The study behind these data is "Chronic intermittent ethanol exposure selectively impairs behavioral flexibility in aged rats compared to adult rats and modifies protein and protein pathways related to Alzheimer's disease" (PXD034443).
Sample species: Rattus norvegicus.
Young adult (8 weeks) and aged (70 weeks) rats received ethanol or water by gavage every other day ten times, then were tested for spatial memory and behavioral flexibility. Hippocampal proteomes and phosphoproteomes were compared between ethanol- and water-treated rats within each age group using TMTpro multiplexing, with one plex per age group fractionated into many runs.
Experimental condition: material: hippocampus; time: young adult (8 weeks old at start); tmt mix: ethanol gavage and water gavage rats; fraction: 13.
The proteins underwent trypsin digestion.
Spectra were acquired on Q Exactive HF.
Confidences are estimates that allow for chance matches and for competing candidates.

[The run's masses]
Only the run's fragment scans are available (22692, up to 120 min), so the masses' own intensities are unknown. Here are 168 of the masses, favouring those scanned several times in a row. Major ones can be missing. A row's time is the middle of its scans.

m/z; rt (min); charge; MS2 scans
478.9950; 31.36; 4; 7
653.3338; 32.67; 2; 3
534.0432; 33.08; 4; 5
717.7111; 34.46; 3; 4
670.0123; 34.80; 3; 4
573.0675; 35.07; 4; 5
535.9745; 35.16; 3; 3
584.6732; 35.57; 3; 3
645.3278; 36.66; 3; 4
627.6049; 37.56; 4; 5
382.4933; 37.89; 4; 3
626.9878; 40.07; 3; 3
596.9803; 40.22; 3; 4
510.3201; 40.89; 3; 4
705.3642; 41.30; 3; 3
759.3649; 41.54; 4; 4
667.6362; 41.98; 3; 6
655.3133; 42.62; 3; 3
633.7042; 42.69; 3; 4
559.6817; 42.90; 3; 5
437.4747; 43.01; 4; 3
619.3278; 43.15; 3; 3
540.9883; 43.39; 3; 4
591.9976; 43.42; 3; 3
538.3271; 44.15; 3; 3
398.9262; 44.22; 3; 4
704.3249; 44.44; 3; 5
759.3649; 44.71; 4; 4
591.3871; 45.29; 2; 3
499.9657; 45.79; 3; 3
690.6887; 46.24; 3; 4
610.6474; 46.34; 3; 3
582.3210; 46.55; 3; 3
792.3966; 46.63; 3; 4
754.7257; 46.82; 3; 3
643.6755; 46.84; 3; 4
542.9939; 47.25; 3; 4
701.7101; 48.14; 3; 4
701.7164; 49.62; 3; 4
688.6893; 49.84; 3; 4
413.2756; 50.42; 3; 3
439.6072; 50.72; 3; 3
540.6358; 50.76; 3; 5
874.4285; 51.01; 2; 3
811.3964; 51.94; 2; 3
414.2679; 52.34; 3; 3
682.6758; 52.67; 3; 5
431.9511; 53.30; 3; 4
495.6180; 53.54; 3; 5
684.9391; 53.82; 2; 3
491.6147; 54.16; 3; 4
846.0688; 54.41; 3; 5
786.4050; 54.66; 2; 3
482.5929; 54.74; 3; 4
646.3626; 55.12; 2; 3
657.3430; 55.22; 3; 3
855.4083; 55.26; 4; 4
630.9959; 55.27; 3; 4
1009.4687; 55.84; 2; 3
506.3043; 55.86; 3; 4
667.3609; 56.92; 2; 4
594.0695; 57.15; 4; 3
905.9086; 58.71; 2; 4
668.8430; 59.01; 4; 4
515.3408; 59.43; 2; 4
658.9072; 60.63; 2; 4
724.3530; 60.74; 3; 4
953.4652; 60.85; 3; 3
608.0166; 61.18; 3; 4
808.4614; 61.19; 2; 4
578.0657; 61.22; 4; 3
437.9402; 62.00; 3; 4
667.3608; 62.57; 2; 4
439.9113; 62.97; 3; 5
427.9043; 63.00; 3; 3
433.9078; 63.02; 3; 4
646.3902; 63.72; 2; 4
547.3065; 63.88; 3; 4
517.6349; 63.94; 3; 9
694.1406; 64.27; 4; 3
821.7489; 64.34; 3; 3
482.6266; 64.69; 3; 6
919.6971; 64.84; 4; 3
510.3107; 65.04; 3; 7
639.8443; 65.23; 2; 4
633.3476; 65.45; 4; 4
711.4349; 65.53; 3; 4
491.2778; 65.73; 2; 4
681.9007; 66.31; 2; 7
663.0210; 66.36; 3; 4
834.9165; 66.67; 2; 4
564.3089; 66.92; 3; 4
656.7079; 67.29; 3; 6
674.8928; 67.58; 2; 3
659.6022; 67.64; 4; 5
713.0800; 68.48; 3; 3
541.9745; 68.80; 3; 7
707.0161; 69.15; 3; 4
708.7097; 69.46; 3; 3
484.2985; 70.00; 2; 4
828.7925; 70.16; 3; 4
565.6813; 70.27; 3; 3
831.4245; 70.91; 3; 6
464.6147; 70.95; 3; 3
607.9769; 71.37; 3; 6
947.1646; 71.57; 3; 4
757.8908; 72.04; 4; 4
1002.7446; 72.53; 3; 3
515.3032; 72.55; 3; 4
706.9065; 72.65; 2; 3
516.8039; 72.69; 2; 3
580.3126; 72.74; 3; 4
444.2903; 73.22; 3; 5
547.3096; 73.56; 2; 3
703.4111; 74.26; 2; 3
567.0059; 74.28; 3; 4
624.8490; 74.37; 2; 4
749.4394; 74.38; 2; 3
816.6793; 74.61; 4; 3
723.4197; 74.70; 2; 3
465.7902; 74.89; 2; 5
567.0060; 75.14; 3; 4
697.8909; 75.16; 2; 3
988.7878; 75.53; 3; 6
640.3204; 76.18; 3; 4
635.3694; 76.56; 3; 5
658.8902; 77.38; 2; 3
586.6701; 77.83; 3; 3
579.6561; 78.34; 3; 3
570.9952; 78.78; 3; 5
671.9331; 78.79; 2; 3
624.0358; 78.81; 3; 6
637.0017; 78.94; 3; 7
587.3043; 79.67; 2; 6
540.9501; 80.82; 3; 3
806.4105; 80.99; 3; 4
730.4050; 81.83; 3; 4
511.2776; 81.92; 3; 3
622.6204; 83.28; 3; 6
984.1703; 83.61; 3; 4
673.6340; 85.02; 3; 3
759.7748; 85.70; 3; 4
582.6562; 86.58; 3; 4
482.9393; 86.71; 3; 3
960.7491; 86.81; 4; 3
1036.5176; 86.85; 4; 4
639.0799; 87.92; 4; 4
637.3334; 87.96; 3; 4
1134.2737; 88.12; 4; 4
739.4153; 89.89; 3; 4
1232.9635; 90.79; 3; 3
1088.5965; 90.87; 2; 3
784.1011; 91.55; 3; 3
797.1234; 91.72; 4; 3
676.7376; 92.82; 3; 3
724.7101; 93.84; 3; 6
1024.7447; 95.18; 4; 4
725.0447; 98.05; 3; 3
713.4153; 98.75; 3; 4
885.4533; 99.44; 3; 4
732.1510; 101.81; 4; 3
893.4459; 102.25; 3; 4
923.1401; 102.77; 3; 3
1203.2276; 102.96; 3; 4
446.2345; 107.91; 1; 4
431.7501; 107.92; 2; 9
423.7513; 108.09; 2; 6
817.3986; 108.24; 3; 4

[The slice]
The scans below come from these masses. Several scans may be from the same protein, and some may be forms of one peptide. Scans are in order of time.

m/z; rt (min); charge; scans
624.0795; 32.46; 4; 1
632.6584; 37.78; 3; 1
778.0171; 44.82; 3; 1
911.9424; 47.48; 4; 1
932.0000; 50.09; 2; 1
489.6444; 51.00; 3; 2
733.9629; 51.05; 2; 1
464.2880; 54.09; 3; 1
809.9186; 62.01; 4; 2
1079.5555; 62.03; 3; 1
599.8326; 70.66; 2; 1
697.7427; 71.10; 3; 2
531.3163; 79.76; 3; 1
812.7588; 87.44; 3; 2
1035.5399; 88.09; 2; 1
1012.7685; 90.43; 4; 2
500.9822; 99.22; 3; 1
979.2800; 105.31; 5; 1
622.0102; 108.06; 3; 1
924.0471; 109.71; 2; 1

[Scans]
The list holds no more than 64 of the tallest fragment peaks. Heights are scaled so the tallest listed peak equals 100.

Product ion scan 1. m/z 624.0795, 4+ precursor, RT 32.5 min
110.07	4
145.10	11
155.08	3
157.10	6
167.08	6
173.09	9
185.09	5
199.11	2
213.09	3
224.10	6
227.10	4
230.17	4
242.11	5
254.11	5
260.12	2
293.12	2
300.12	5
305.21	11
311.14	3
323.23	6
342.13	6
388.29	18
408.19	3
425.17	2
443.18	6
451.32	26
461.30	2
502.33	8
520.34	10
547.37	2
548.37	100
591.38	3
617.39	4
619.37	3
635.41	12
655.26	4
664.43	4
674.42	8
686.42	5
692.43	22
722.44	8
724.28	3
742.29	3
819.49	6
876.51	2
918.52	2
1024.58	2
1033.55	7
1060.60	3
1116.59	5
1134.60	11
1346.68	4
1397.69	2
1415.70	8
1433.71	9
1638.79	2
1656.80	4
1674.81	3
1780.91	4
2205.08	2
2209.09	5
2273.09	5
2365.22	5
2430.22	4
Plausible peptides:
1. TASK[+304.2071]PEDTPDSPSGPSSPK[+304.2071] - 0.99
Protein: Capping protein regulator and myosin 1 linker 1 (Carmil1, A0A8I6A2B1)
Identified fragments:
y1: 451.32
y2: 548.37
y3: 635.41
y4: 722.44
y5: 819.49
y6: 876.51
y8: 1060.60
b2: 173.09
b3: 260.12
b4: 692.43
b6: 918.52
b7: 1033.55
b8: 1134.60
b10: 1346.68
b11: 1433.71
b14: 1674.81
y3-H2O: 617.39
b2-H2O: 155.08
b3-H2O: 242.11
b4-H2O: 674.42
b8-H2O: 1116.59
b11-H2O: 1415.70
b14-H2O: 1656.80
a2: 145.10
a4: 664.43
int SP-CO: 157.10
int SP-H2O: 167.08
int SP: 185.09
int TP: 199.11
int PD: 213.09
int PE: 227.10
int PDS: 300.12
int PED: 342.13
int PEDT: 443.18
int SK[+304.2071]-H2O: 502.33
int SK[+304.2071]: 520.34
int ASK[+304.2071]: 591.38
int PEDTPD: 655.26
intact tag: 305.21

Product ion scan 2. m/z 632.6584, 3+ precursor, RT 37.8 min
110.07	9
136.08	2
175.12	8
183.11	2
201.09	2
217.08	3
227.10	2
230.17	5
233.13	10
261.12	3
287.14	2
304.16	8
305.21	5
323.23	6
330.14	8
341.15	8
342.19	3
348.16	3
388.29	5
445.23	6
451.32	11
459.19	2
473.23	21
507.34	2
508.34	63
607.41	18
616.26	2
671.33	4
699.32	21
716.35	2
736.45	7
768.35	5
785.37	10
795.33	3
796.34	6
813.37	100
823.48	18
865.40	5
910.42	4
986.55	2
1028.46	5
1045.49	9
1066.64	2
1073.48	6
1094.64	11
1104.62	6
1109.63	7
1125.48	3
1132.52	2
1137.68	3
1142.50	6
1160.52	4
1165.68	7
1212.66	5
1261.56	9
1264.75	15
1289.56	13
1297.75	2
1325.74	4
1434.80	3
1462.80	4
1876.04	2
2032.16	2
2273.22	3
Plausible peptides:
1. RGQMPENPYSEVGK[+304.2071] - 0.99
Protein: SH3 and multiple ankyrin repeat domains protein 2 (Shank2, Q9QX74)
Identified fragments:
y1: 451.32
y2: 508.34
y3: 607.41
y4: 736.45
y5: 823.48
y6: 986.55
b3: 342.19
b4: 473.23
b6: 699.32
b7: 813.37
b8: 910.42
b9: 1073.48
b10: 1160.52
b11: 1289.56
b7-NH3: 796.34
b10-H2O: 1142.50
a4: 445.23
a6: 671.33
a7: 785.37
a9: 1045.49
a10: 1132.52
a11: 1261.56
int SE: 217.08
int PE: 227.10
int PY-CO: 233.13
int PY: 261.12
int PYS-H2O: 330.14
int PEN: 341.15
int PYS: 348.16
Y immonium: 136.08
intact tag: 305.21

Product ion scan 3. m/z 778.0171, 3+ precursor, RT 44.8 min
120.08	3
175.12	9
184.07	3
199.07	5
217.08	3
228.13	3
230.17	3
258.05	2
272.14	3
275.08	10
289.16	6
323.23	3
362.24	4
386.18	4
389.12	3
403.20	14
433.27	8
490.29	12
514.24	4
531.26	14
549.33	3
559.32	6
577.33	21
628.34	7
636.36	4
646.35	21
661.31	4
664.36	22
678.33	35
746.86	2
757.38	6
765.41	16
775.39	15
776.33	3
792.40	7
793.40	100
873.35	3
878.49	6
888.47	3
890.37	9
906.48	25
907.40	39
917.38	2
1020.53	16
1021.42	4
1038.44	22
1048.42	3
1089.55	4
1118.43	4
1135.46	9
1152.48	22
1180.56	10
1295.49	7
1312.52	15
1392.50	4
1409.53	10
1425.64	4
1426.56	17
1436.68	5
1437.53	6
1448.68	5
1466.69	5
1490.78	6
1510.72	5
Plausible peptides:
1. [+304.2071]-GAGSSEINC[+57.0215]NMNDFQNNR - 0.99
Protein: Vacuolar protein sorting 13 homolog D (Vps13d, A0A8I6GHP9)
Identified fragments:
y1: 175.12
y2: 289.16
y3: 403.20
y4: 531.26
y5: 678.33
y7: 907.40
y8: 1038.44
y9: 1152.48
y10: 1312.52
y11: 1426.56
b1: 362.24
b2: 433.27
b3: 490.29
b4: 577.33
b5: 664.36
b6: 793.40
b7: 906.48
b8: 1020.53
b9: 1180.56
b11: 1425.64
y2-NH3: 272.14
y3-NH3: 386.18
y4-NH3: 514.24
y5-NH3: 661.31
y6-NH3: 776.33
y7-NH3: 890.37
y8-NH3: 1021.42
y9-NH3: 1135.46
y10-NH3: 1295.49
y11-NH3: 1409.53
b4-H2O: 559.32
b5-H2O: 646.35
b6-H2O: 775.39
b7-H2O: 888.47
a4: 549.33
a5: 636.36
a6: 765.41
a7: 878.49
int SE-H2O: 199.07
int SE: 217.08
int IN: 228.13
int NC[+57.0215]: 275.08
int NC[+57.0215]N: 389.12
F immonium: 120.08

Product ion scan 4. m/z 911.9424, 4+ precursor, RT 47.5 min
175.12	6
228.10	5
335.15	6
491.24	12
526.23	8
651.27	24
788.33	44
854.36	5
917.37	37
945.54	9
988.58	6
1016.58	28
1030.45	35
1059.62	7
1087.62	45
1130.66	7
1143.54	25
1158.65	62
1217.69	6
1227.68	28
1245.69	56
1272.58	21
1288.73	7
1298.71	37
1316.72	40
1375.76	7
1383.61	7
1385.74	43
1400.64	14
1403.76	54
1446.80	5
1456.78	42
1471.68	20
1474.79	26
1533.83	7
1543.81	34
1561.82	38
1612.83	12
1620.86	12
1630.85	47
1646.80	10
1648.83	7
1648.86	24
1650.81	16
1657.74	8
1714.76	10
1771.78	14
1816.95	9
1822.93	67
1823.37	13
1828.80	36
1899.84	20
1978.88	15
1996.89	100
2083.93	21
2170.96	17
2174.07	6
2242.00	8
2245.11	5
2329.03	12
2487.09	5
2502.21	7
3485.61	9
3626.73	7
Plausible peptides:
1. [+304.2071]-RPAASSAAAASASASSPAGGGGEAQELLEHC[+57.0215]GVC[+57.0215]R - 0.99
Protein: Transcription intermediary factor 1-beta (Trim28, O08629)
Identified fragments:
y1: 175.12
y2: 335.15
y4: 491.24
y5: 651.27
y6: 788.33
y7: 917.37
y8: 1030.45
y9: 1143.54
y10: 1272.58
y11: 1400.64
y12: 1471.68
y14: 1657.74
y15: 1714.76
y16: 1771.78
y17: 1828.80
y18: 1899.84
y19: 1996.89
y20: 2083.93
y21: 2170.96
y22: 2242.00
y23: 2329.03
y25: 2487.09
b7: 945.54
b8: 1016.58
b9: 1087.62
b10: 1158.65
b11: 1245.69
b12: 1316.72
b13: 1403.76
b14: 1474.79
b15: 1561.82
b16: 1648.86
b18: 1816.95
b23: 2174.07
b24: 2245.11
b26: 2502.21
y11-NH3: 1383.61
y19-H2O: 1978.88
b11-H2O: 1227.68
b12-H2O: 1298.71
b13-H2O: 1385.74
b14-H2O: 1456.78
b15-H2O: 1543.81
b16-H2O: 1630.85
b33-H2O++: 1646.80
a8: 988.58
a9: 1059.62
a10: 1130.66
a11: 1217.69
a12: 1288.73
a13: 1375.76
a14: 1446.80
a15: 1533.83
a16: 1620.86

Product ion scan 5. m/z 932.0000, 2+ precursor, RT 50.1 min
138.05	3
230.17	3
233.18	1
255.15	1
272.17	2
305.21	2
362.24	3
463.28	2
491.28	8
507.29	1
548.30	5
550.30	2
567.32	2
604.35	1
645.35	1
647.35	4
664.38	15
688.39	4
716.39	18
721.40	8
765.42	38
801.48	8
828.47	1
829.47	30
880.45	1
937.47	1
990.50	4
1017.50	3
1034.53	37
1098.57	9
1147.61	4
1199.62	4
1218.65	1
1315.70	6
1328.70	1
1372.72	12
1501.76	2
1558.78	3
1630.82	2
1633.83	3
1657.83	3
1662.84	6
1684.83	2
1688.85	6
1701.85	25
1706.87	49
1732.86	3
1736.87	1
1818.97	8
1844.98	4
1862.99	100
Plausible peptides:
1. [+304.2071]-GEGPAIPGDTPPPTPR - 0.99
Protein: Liprin-alpha-3 (Ppfia3, Q91Z79)
Identified fragments:
y2: 272.17
y5: 567.32
y6: 664.38
y7: 765.42
y8: 880.45
y9: 937.47
y10: 1034.53
y11: 1147.61
y12: 1218.65
y13: 1315.70
y14: 1372.72
y15: 1501.76
b1: 362.24
b2: 491.28
b3: 548.30
b4: 645.35
b5: 716.39
b6: 829.47
b9: 1098.57
b10: 1199.62
y2-NH3: 255.15
y5-NH3: 550.30
y6-NH3: 647.35
y10-NH3: 1017.50
a2: 463.28
a5: 688.39
a6: 801.48
prec: 1862.99
intact tag: 305.21

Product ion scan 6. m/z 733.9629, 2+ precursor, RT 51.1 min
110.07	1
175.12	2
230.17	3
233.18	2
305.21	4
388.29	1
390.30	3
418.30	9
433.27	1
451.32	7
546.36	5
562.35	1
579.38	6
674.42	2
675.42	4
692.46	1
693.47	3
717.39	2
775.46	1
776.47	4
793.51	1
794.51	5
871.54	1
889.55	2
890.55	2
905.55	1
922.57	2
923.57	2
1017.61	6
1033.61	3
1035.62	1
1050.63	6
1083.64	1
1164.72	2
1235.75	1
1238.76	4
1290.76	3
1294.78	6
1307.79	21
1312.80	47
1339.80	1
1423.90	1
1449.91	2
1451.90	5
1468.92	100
Plausible peptides:
1. [+304.2071]-LQQTLQK[+304.2071] - 0.90
Protein: Liprin-alpha-3 (Ppfia3, Q91Z79)
Identified fragments:
y1: 451.32
y2: 579.38
y3: 692.46
y4: 793.51
b1: 418.30
b2: 546.36
b3: 674.42
b4: 775.46
y2-NH3: 562.35
a1: 390.30
intact tag: 305.21

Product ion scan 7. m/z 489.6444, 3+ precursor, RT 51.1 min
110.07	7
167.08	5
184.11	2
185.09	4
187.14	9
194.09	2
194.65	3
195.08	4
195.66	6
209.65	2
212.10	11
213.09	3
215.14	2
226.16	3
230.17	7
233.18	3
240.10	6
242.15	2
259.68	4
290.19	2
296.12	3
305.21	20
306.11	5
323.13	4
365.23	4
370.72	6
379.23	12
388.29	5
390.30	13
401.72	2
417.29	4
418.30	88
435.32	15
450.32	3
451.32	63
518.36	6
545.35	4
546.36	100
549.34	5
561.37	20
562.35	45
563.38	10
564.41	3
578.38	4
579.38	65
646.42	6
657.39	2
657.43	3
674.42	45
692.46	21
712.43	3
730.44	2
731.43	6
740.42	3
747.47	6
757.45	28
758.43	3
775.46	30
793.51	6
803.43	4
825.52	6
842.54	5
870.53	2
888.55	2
The same neutral mass as scan 6, in a different charge state and at about the same time. The peaks in common include scan 6's b1, b2, b3, b4, y1, y2, y3 and y4.
Plausible peptides:
1. [+304.2071]-LQQTLQK[+304.2071] - 0.99
Protein: Liprin-alpha-3 (Ppfia3, Q91Z79)
Identified fragments:
y1: 451.32
y1++: 226.16
y2: 579.38
y2++: 290.19
y3: 692.46
y4: 793.51
b1: 418.30
b2: 546.36
b3: 674.42
b4: 775.46
b5: 888.55
y2-H2O: 561.37
y2-NH3: 562.35
b3-NH3: 657.39
b4-H2O: 757.45
b4-NH3: 758.43
b5-H2O: 870.53
a1: 390.30
a2: 518.36
a3: 646.42
a4: 747.47
int TL-CO: 187.14
int TL: 215.14
int LQ: 242.15
intact tag: 305.21

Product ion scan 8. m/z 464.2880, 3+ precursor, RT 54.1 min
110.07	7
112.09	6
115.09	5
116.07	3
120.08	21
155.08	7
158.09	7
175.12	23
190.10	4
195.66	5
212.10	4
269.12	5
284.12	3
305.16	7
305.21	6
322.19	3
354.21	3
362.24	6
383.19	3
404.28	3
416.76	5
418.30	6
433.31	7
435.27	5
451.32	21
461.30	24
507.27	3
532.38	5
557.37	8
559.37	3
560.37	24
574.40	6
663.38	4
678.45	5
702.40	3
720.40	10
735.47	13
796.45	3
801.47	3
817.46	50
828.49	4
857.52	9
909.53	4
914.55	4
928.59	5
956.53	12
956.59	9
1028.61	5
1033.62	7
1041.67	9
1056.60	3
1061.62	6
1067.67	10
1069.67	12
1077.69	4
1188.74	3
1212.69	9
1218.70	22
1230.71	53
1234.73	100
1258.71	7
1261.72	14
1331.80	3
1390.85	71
Plausible peptides:
1. [+304.2071]-IRPGEVLFR - 0.99
Protein: GDP-D-glucose phosphorylase 1 (Gdpgp1, A0A8I5Y6P3)
Identified fragments:
y1: 175.12
y2: 322.19
y3: 435.27
y5: 663.38
y6: 720.40
y7: 817.46
b1: 418.30
b2: 574.40
b5: 857.52
b6: 956.59
b7: 1069.67
y1-NH3: 158.09
y2-NH3: 305.16
y6-H2O: 702.40
y8-NH3: 956.53
b2-NH3: 557.37
a6: 928.59
a7: 1041.67
prec: 1390.85
int PGE: 284.12
int PGEV: 383.19
R-NH3 immonium: 112.09
F immonium: 120.08
intact tag: 305.21
Likely interfering peptide: [+304.2071]-GVVPGGGLK[+304.2071] (3+), giving y1 451.32, b2 461.30, b3 560.37, y4 678.45, y5 735.47, b7 828.49

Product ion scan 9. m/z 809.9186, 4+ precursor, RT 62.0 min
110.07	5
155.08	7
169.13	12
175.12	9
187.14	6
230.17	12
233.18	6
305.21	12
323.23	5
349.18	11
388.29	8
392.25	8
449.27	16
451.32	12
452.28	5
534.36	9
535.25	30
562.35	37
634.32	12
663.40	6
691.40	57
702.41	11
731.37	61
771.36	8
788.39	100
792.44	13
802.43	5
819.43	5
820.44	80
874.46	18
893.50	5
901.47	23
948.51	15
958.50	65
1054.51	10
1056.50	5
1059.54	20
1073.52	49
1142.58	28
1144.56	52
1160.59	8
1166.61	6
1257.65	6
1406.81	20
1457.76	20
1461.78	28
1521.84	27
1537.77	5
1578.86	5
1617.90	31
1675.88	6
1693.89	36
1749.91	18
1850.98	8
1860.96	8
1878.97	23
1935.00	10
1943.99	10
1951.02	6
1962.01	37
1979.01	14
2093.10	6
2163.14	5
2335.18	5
Plausible peptides:
1. [+304.2071]-SGLEEPGK[+304.2071]DGDGQTLAN[+0.9840]GLGPVGESSR - 0.99
Protein: Liprin-alpha-3 (Ppfia3, Q91Z79)
Identified fragments:
y1: 175.12
y3: 349.18
y5: 535.25
y6: 634.32
y7: 731.37
y8: 788.39
y9: 901.47
y10: 958.50
y11: 1073.52
y12: 1144.56
y13: 1257.65
y21++: 1160.59
b1: 392.25
b2: 449.27
b3: 562.35
b4: 691.40
b5: 820.44
b8: 1406.81
b9: 1521.84
b10: 1578.86
b11: 1693.89
b13: 1878.97
b15: 2093.10
y8-NH3: 771.36
y11-NH3: 1056.50
b5-H2O: 802.43
b11-H2O: 1675.88
b13-H2O: 1860.96
b14-H2O: 1962.01
a3: 534.36
a4: 663.40
a5: 792.44
a13: 1850.98
int PG: 155.08
int PGK[+304.2071]D: 702.41
int PGK[+304.2071]DGD: 874.46
intact tag: 305.21

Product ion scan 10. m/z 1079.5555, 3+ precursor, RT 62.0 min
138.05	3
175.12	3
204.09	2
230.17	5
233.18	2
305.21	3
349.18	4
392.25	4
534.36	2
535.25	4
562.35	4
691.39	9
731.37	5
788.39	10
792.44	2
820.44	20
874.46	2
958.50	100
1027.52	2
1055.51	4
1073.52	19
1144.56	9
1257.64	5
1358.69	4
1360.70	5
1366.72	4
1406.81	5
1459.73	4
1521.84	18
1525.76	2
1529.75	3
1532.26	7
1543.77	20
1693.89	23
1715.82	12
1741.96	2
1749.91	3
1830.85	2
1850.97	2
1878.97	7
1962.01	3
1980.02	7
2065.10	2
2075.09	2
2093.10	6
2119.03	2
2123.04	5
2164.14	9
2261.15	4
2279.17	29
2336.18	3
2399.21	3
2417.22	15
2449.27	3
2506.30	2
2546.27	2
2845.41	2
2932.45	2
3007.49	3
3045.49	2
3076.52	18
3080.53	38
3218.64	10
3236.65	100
Same neutral mass as scan 9, in a different charge state and at about the same time. Shared peaks include that scan's y3, y5, y7, y8, y10, y11, y12 and y13.
Plausible peptides:
1. [+304.2071]-SGLEEPGK[+304.2071]DGDGQTLAN[+0.9840]GLGPVGESSR - 0.99
Protein: Liprin-alpha-3 (Ppfia3, Q91Z79)
Identified fragments:
y1: 175.12
y3: 349.18
y5: 535.25
y7: 731.37
y8: 788.39
y10: 958.50
y11: 1073.52
y12: 1144.56
y13: 1257.64
y14: 1358.69
y16: 1543.77
y18: 1715.82
y19: 1830.85
y22: 2417.22
y23: 2546.27
y26: 2845.41
b1: 392.25
b3: 562.35
b4: 691.39
b5: 820.44
b8: 1406.81
b9: 1521.84
b11: 1693.89
b13: 1878.97
b14: 1980.02
b15: 2093.10
b16: 2164.14
b17: 2279.17
b18: 2336.18
b19: 2449.27
b20: 2506.30
y11-H2O: 1055.51
y16-H2O: 1525.76
y22-H2O: 2399.21
b14-H2O: 1962.01
b15-H2O: 2075.09
b17-H2O: 2261.15
b26-NH3: 3045.49
a3: 534.36
a5: 792.44
a13: 1850.97
a15: 2065.10
prec: 3236.65
int PGK[+304.2071]DGD: 874.46
intact tag: 305.21

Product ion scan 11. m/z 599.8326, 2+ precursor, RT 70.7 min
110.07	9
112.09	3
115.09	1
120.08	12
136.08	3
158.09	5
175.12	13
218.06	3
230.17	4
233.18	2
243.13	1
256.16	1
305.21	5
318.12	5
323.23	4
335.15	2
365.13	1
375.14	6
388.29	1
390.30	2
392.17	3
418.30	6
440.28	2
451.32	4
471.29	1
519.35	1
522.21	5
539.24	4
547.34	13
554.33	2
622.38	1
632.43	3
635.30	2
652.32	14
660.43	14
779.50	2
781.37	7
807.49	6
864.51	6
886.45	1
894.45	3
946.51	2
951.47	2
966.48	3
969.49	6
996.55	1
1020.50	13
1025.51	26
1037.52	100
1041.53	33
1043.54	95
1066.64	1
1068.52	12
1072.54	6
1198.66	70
Plausible peptides:
1. [+304.2071]-LELFGC[+57.0215]R - 0.99
Protein: Neuropilin (Nrp2, A0A8I6AH16)
Identified fragments:
y1: 175.12
y2: 335.15
y3: 392.17
y4: 539.24
y5: 652.32
y6: 781.37
b1: 418.30
b2: 547.34
b3: 660.43
b4: 807.49
b5: 864.51
y1-NH3: 158.09
y2-NH3: 318.12
y3-NH3: 375.14
y4-NH3: 522.21
y5-NH3: 635.30
a1: 390.30
a2: 519.35
a3: 632.43
a4: 779.50
prec: 1198.66
int FGC[+57.0215]: 365.13
R-NH3 immonium: 112.09
F immonium: 120.08
intact tag: 305.21

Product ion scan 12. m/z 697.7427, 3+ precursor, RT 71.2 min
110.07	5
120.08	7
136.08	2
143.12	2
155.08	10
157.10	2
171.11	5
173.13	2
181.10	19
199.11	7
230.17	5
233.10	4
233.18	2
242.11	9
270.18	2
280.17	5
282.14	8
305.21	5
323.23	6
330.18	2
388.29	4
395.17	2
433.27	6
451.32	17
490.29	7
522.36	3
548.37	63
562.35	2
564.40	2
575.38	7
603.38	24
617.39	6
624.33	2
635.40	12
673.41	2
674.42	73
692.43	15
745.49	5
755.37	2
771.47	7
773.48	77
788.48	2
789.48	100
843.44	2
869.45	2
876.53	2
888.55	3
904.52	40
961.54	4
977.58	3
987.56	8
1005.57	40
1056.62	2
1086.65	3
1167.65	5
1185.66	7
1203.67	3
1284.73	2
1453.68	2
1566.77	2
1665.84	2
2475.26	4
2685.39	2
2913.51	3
Plausible peptides:
1. [+304.2071]-QGIAVMTPTVPGSPK[+304.2071] - 0.99
Protein: SH3 and multiple ankyrin repeat domains protein 2 (Shank2, Q9QX74)
Identified fragments:
y1: 451.32
y2: 548.37
y3: 635.40
y4: 692.43
y5: 789.48
y6: 888.55
y8: 1086.65
b1: 433.27
b2: 490.29
b3: 603.38
b4: 674.42
b5: 773.48
b6: 904.52
b7: 1005.57
b9: 1203.67
y3-H2O: 617.39
y5-H2O: 771.47
b7-H2O: 987.56
b9-H2O: 1185.66
b10-H2O: 1284.73
a3: 575.38
a5: 745.49
a6: 876.53
a7: 977.58
int GI-CO: 143.12
int PG: 155.08
int GI: 171.11
int TP-H2O: 181.10
int TP: 199.11
int MT: 233.10
int PGS: 242.11
intact tag: 305.21

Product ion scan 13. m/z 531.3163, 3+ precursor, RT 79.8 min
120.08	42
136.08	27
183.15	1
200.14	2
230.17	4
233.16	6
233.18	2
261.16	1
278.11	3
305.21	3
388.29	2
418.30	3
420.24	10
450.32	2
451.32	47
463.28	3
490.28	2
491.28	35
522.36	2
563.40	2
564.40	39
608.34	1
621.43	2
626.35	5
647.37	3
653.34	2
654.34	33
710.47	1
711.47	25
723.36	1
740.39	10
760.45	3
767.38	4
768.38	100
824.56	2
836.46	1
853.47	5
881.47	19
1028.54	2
Plausible peptides:
1. [+304.2071]-DAYNIFLK[+304.2071] - 0.99
Protein: Leucine-rich PPR motif-containing protein, mitochondrial (Lrpprc, Q5SGE0)
Identified fragments:
y1: 451.32
y2: 564.40
y3: 711.47
y4: 824.56
b1: 420.24
b2: 491.28
b3: 654.34
b4: 768.38
b5: 881.47
b6: 1028.54
a2: 463.28
a3: 626.35
a4: 740.39
a5: 853.47
int IF-CO: 233.16
int IF: 261.16
int YN: 278.11
F immonium: 120.08
Y immonium: 136.08
intact tag: 305.21

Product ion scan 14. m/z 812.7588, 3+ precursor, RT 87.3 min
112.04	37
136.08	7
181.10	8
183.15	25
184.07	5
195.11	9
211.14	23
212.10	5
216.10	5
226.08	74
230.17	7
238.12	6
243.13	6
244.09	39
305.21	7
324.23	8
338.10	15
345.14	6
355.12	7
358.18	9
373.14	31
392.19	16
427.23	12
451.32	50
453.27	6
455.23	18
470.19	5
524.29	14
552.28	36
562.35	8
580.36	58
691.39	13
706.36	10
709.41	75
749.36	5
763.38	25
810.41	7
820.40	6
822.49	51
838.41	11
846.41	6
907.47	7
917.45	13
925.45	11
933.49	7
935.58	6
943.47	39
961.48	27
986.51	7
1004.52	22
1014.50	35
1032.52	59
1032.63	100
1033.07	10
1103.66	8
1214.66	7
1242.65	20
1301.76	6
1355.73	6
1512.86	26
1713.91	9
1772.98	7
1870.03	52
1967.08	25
Plausible peptides:
1. [+42.0106]-SNEPPPPYPGGPTAPLLEEK[+304.2071] - 0.99
Protein: Cell death-inducing p53-target protein 1 (Cdip1, Q5U2U6)
Identified fragments:
y1: 451.32
y2: 580.36
y3: 709.41
y4: 822.49
y5: 935.58
y6: 1032.63
y7: 1103.66
y9: 1301.76
y12: 1512.86
y14: 1772.98
y15: 1870.03
y16: 1967.08
b2: 244.09
b3: 373.14
b4: 470.19
y2-H2O: 562.35
y3-H2O: 691.39
b2-H2O: 226.08
b3-H2O: 355.12
a2: 216.10
a3: 345.14
int PL-CO: 183.15
int PP: 195.11
int PL: 211.14
int PGG: 212.10
int LE: 243.13
int PLL: 324.23
int PPY: 358.18
int PLLE: 453.27
int PPPY: 455.23
int PPPPY: 552.28
Y immonium: 136.08
intact tag: 305.21

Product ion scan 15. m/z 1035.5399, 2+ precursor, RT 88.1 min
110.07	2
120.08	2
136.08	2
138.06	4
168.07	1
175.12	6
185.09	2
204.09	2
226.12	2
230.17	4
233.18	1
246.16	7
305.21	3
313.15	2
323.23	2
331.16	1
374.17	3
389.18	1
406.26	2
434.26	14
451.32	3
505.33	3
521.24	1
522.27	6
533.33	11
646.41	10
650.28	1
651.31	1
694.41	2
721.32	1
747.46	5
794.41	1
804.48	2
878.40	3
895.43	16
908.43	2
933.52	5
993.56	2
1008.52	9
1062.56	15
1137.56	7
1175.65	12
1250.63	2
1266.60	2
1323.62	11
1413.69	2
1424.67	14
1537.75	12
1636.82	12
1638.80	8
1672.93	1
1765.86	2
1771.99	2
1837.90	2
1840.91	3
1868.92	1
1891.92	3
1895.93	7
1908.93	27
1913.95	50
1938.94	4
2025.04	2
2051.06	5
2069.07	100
Plausible peptides:
1. [+304.2071]-EVLTGEEIPFEFEAR - 0.99
Protein: Vacuolar protein sorting 13 homolog D (Vps13d, A0A8I6GHP9)
Identified fragments:
y1: 175.12
y2: 246.16
y4: 522.27
y5: 651.31
y7: 895.43
y8: 1008.52
y9: 1137.56
y10: 1266.60
y11: 1323.62
y12: 1424.67
y13: 1537.75
y14: 1636.82
b1: 434.26
b2: 533.33
b3: 646.41
b4: 747.46
b5: 804.48
b6: 933.52
b7: 1062.56
b8: 1175.65
y7-NH3: 878.40
a1: 406.26
a2: 505.33
int PFE: 374.17
int PFEF: 521.24
int PFEFE: 650.28
int PFEFEA: 721.32
F immonium: 120.08
intact tag: 305.21

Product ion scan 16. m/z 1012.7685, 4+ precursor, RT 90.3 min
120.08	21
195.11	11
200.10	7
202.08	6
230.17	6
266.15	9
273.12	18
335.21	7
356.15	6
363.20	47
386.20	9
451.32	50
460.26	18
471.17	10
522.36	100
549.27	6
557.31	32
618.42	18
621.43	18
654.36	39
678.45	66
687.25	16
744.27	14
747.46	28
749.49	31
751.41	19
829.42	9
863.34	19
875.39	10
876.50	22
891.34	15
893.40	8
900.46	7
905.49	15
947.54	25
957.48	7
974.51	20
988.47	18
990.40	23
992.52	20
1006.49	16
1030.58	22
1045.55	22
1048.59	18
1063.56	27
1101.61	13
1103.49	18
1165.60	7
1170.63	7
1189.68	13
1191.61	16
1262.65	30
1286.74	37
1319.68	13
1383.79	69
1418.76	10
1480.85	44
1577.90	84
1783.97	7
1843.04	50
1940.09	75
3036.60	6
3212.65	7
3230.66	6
Plausible peptides:
1. SNALYQDTLPEEDTDGFVIPPPAPPPPPGSAQAGVAK[+304.2071] - 0.99
Protein: SH3 and multiple ankyrin repeat domains protein 2 (Shank2, Q9QX74)
Identified fragments:
y1: 451.32
y2: 522.36
y3: 621.43
y4: 678.45
y5: 749.49
y10: 1189.68
y11: 1286.74
y12: 1383.79
y13: 1480.85
y14: 1577.90
y17: 1843.04
y18: 1940.09
b2: 202.08
b3: 273.12
b4: 386.20
b5: 549.27
b8: 893.40
b9: 1006.49
b8-H2O: 875.39
b9-H2O: 988.47
int PP: 195.11
int AQ: 200.10
int PPA: 266.15
int PEE: 356.15
int PPPA: 363.20
int PPPAP: 460.26
int PEED: 471.17
int PPPAPP: 557.31
int PEEDTD: 687.25
F immonium: 120.08

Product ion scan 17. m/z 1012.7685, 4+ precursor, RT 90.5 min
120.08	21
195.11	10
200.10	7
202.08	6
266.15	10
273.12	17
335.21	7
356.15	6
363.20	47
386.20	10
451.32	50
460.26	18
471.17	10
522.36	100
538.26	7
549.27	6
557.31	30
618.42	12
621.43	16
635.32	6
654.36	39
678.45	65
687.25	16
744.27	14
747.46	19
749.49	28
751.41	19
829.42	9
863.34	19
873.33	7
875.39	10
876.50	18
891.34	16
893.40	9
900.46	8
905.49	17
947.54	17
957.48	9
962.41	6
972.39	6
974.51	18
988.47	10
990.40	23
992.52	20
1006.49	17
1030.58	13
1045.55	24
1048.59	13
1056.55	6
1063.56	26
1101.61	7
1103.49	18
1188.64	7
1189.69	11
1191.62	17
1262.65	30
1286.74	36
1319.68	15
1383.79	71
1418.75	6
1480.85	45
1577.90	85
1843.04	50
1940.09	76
The same precursor as scan 16 and at about the same time. The peaks in common include scan 16's y5, y10, y11, y12, y13, y14, y17 and y18.
Plausible peptides:
1. SNALYQDTLPEEDTDGFVIPPPAPPPPPGSAQAGVAK[+304.2071] - 0.99
Protein: SH3 and multiple ankyrin repeat domains protein 2 (Shank2, Q9QX74)
Identified fragments:
y1: 451.32
y2: 522.36
y3: 621.43
y4: 678.45
y5: 749.49
y10: 1189.69
y11: 1286.74
y12: 1383.79
y13: 1480.85
y14: 1577.90
y17: 1843.04
y18: 1940.09
b2: 202.08
b3: 273.12
b4: 386.20
b5: 549.27
b8: 893.40
b9: 1006.49
b8-H2O: 875.39
b9-H2O: 988.47
int PP: 195.11
int AQ: 200.10
int PPA: 266.15
int PEE: 356.15
int PPPA: 363.20
int PPPAP: 460.26
int PEED: 471.17
int PPGSAQ: 538.26
int PPPAPP: 557.31
int PEEDTD: 687.25
F immonium: 120.08

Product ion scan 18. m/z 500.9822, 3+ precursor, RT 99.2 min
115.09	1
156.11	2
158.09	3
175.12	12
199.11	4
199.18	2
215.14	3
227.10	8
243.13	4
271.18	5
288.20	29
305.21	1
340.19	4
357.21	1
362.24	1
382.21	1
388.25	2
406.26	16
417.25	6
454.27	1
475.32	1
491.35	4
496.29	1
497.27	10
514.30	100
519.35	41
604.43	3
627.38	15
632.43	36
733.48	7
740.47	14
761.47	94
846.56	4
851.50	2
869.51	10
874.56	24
Plausible peptides:
1. [+304.2071]-TLLELIPELR - 0.99
Protein: Leucine-rich PPR motif-containing protein, mitochondrial (Lrpprc, Q5SGE0)
Identified fragments:
y1: 175.12
y2: 288.20
y3: 417.25
y4: 514.30
y5: 627.38
y6: 740.47
y7: 869.51
b1: 406.26
b2: 519.35
b3: 632.43
b4: 761.47
b5: 874.56
y1-NH3: 158.09
y2-NH3: 271.18
y4-H2O: 496.29
y4-NH3: 497.27
y7-H2O: 851.50
a2: 491.35
a3: 604.43
a4: 733.48
a5: 846.56
int PE-CO: 199.11
int LE-CO: 215.14
int PE: 227.10
int LE: 243.13
int IPE: 340.19
intact tag: 305.21

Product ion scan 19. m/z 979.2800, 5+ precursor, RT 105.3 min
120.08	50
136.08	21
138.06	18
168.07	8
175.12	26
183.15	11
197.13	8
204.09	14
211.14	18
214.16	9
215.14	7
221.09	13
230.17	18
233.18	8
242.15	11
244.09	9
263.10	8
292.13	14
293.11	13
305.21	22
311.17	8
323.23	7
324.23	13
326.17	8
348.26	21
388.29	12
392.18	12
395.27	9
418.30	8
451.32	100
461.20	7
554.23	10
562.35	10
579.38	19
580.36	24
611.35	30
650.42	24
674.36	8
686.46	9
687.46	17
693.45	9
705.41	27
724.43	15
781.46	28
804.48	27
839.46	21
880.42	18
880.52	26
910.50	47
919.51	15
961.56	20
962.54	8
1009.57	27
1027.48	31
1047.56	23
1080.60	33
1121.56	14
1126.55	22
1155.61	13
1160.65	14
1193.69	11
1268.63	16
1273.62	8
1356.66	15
Plausible peptides:
1. [+304.2071]-AESLVDQIQELC[+57.0215]DTQDEVSQTLAGGVTN[+0.9840]GLDFDSEELEK[+304.2071] - 0.50
Protein: Charged multivesicular body protein 7 (Chmp7, D4A7H9), if the peptide is right
Identified fragments:
y1: 451.32
y2: 580.36
y3: 693.45
b4: 705.41
b5: 804.48
b6: 919.51
b7: 1047.56
b8: 1160.65
y2-H2O: 562.35
a1: 348.26
int LAG: 242.15
F immonium: 120.08
intact tag: 305.21

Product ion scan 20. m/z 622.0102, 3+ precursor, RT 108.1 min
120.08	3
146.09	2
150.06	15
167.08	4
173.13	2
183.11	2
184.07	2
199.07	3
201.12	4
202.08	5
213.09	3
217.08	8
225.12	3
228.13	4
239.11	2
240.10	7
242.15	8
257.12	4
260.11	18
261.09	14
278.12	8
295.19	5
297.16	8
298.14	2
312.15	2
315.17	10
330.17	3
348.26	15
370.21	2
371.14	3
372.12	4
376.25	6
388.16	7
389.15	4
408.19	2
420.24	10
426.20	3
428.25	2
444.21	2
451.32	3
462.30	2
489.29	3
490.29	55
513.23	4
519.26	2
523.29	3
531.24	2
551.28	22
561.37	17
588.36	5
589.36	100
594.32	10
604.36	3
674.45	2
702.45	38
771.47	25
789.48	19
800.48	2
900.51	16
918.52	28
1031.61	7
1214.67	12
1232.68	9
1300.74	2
Plausible peptides:
1. [+304.2071]-ANVISELNSILQQM - 0.99
Protein: SH3 and multiple ankyrin repeat domains protein 2 (Shank2, Q9QX74)
Identified fragments:
y1: 150.06
y2: 278.12
y4: 519.26
b1: 376.25
b2: 490.29
b3: 589.36
b4: 702.45
b5: 789.48
b6: 918.52
b7: 1031.61
b9: 1232.68
y2-H2O: 260.11
y2-NH3: 261.09
y3-H2O: 388.16
y3-NH3: 389.15
b5-H2O: 771.47
b6-H2O: 900.51
b9-H2O: 1214.67
a1: 348.26
a2: 462.30
a3: 561.37
a4: 674.45
int IS-CO: 173.13
int IS-H2O: 183.11
int NS-H2O: 184.07
int SE-H2O: 199.07
int IS: 201.12
int NS: 202.08
int SE: 217.08
int LN: 228.13
int LQ: 242.15
int QQ: 257.12
int LNS-H2O: 297.16
int ISE-H2O: 312.15
int LNS: 315.17
int ISE: 330.17
int LQQ: 370.21
int LNSI: 428.25
int SELN: 444.21

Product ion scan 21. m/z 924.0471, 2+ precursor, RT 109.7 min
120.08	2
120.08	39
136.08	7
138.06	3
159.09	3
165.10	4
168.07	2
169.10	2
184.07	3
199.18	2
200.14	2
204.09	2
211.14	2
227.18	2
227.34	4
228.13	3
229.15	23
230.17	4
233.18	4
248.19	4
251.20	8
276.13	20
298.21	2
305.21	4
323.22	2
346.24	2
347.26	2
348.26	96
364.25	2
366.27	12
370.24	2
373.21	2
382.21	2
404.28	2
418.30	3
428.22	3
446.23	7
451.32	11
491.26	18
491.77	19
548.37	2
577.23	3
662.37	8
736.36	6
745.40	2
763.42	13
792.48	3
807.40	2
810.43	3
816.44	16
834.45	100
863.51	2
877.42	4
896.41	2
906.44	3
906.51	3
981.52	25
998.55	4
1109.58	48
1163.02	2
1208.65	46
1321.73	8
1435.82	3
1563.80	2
Plausible peptides:
1. [+304.2071]-LEDTAFQVLLALPL - 0.99
Protein: Leucine-rich PPR motif-containing protein, mitochondrial (Lrpprc, Q5SGE0)
Identified fragments:
y2: 229.15
b1: 418.30
b3: 662.37
b4: 763.42
b5: 834.45
b6: 981.52
b7: 1109.58
b8: 1208.65
b9: 1321.73
y2-H2O: 211.14
b4-H2O: 745.40
b5-H2O: 816.44
int LL-CO: 199.18
int QV-CO: 200.14
int LL: 227.18
int QV: 228.13
int FQ: 276.13
int LLA: 298.21
F immonium: 120.08
intact tag: 305.21

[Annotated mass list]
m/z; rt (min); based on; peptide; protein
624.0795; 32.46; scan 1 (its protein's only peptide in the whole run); TASK[+304.2071]PEDTPDSPSGPSSPK[+304.2071]; Carmil1 (rests on one peptide)
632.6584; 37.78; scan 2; RGQMPENPYSEVGK[+304.2071]; Shank2
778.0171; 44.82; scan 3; [+304.2071]-GAGSSEINC[+57.0215]NMNDFQNNR; Vps13d
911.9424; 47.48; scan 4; [+304.2071]-RPAASSAAAASASASSPAGGGGEAQELLEHC[+57.0215]GVC[+57.0215]R; Trim28
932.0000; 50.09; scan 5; [+304.2071]-GEGPAIPGDTPPPTPR; Ppfia3
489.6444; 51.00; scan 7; [+304.2071]-LQQTLQK[+304.2071]; Ppfia3
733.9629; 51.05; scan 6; [+304.2071]-LQQTLQK[+304.2071]; Ppfia3
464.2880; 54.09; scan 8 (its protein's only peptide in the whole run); [+304.2071]-IRPGEVLFR; Gdpgp1 (rests on one peptide)
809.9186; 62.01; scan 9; [+304.2071]-SGLEEPGK[+304.2071]DGDGQTLAN[+0.9840]GLGPVGESSR; Ppfia3
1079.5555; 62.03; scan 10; [+304.2071]-SGLEEPGK[+304.2071]DGDGQTLAN[+0.9840]GLGPVGESSR; Ppfia3
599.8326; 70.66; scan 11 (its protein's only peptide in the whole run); [+304.2071]-LELFGC[+57.0215]R; Nrp2 (rests on one peptide)
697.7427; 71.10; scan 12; [+304.2071]-QGIAVMTPTVPGSPK[+304.2071]; Shank2
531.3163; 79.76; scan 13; [+304.2071]-DAYNIFLK[+304.2071]; Lrpprc
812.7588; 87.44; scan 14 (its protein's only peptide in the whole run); [+42.0106]-SNEPPPPYPGGPTAPLLEEK[+304.2071]; Cdip1 (rests on one peptide)
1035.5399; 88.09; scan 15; [+304.2071]-EVLTGEEIPFEFEAR; Vps13d
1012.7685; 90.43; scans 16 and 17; SNALYQDTLPEEDTDGFVIPPPAPPPPPGSAQAGVAK[+304.2071]; Shank2
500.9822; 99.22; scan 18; [+304.2071]-TLLELIPELR; Lrpprc
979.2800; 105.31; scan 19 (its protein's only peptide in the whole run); [+304.2071]-AESLVDQIQELC[+57.0215]DTQDEVSQTLAGGVTN[+0.9840]GLDFDSEELEK[+304.2071] (only a guess); Chmp7, if the peptide is right (rests on one peptide)
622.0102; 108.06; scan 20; [+304.2071]-ANVISELNSILQQM; Shank2
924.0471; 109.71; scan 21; [+304.2071]-LEDTAFQVLLALPL; Lrpprc

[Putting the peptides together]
- Scans 2, 12, 16, 17 and 20: 4 peptides of SH3 and multiple ankyrin repeat domains protein 2 (Shank2, Q9QX74). These scans cover residues 445-459, 607-620, 1184-1220 and 1246-1259 of its 1474 residues.
- Scans 3 and 15: 2 peptides of Vacuolar protein sorting 13 homolog D (Vps13d, A0A8I6GHP9). These scans cover residues 2943-2957 and 3569-3586 of its 4390 residues.
- Scans 5, 6, 7, 9 and 10: 3 peptides of Liprin-alpha-3 (Ppfia3, Q91Z79). These scans cover residues 207-233, 361-367 and 703-718 of its 1192 residues.
- Scans 13, 18 and 21: 3 peptides of Leucine-rich PPR motif-containing protein, mitochondrial (Lrpprc, Q5SGE0). These scans cover residues 349-362, 1049-1056 and 1304-1313 of its 1392 residues.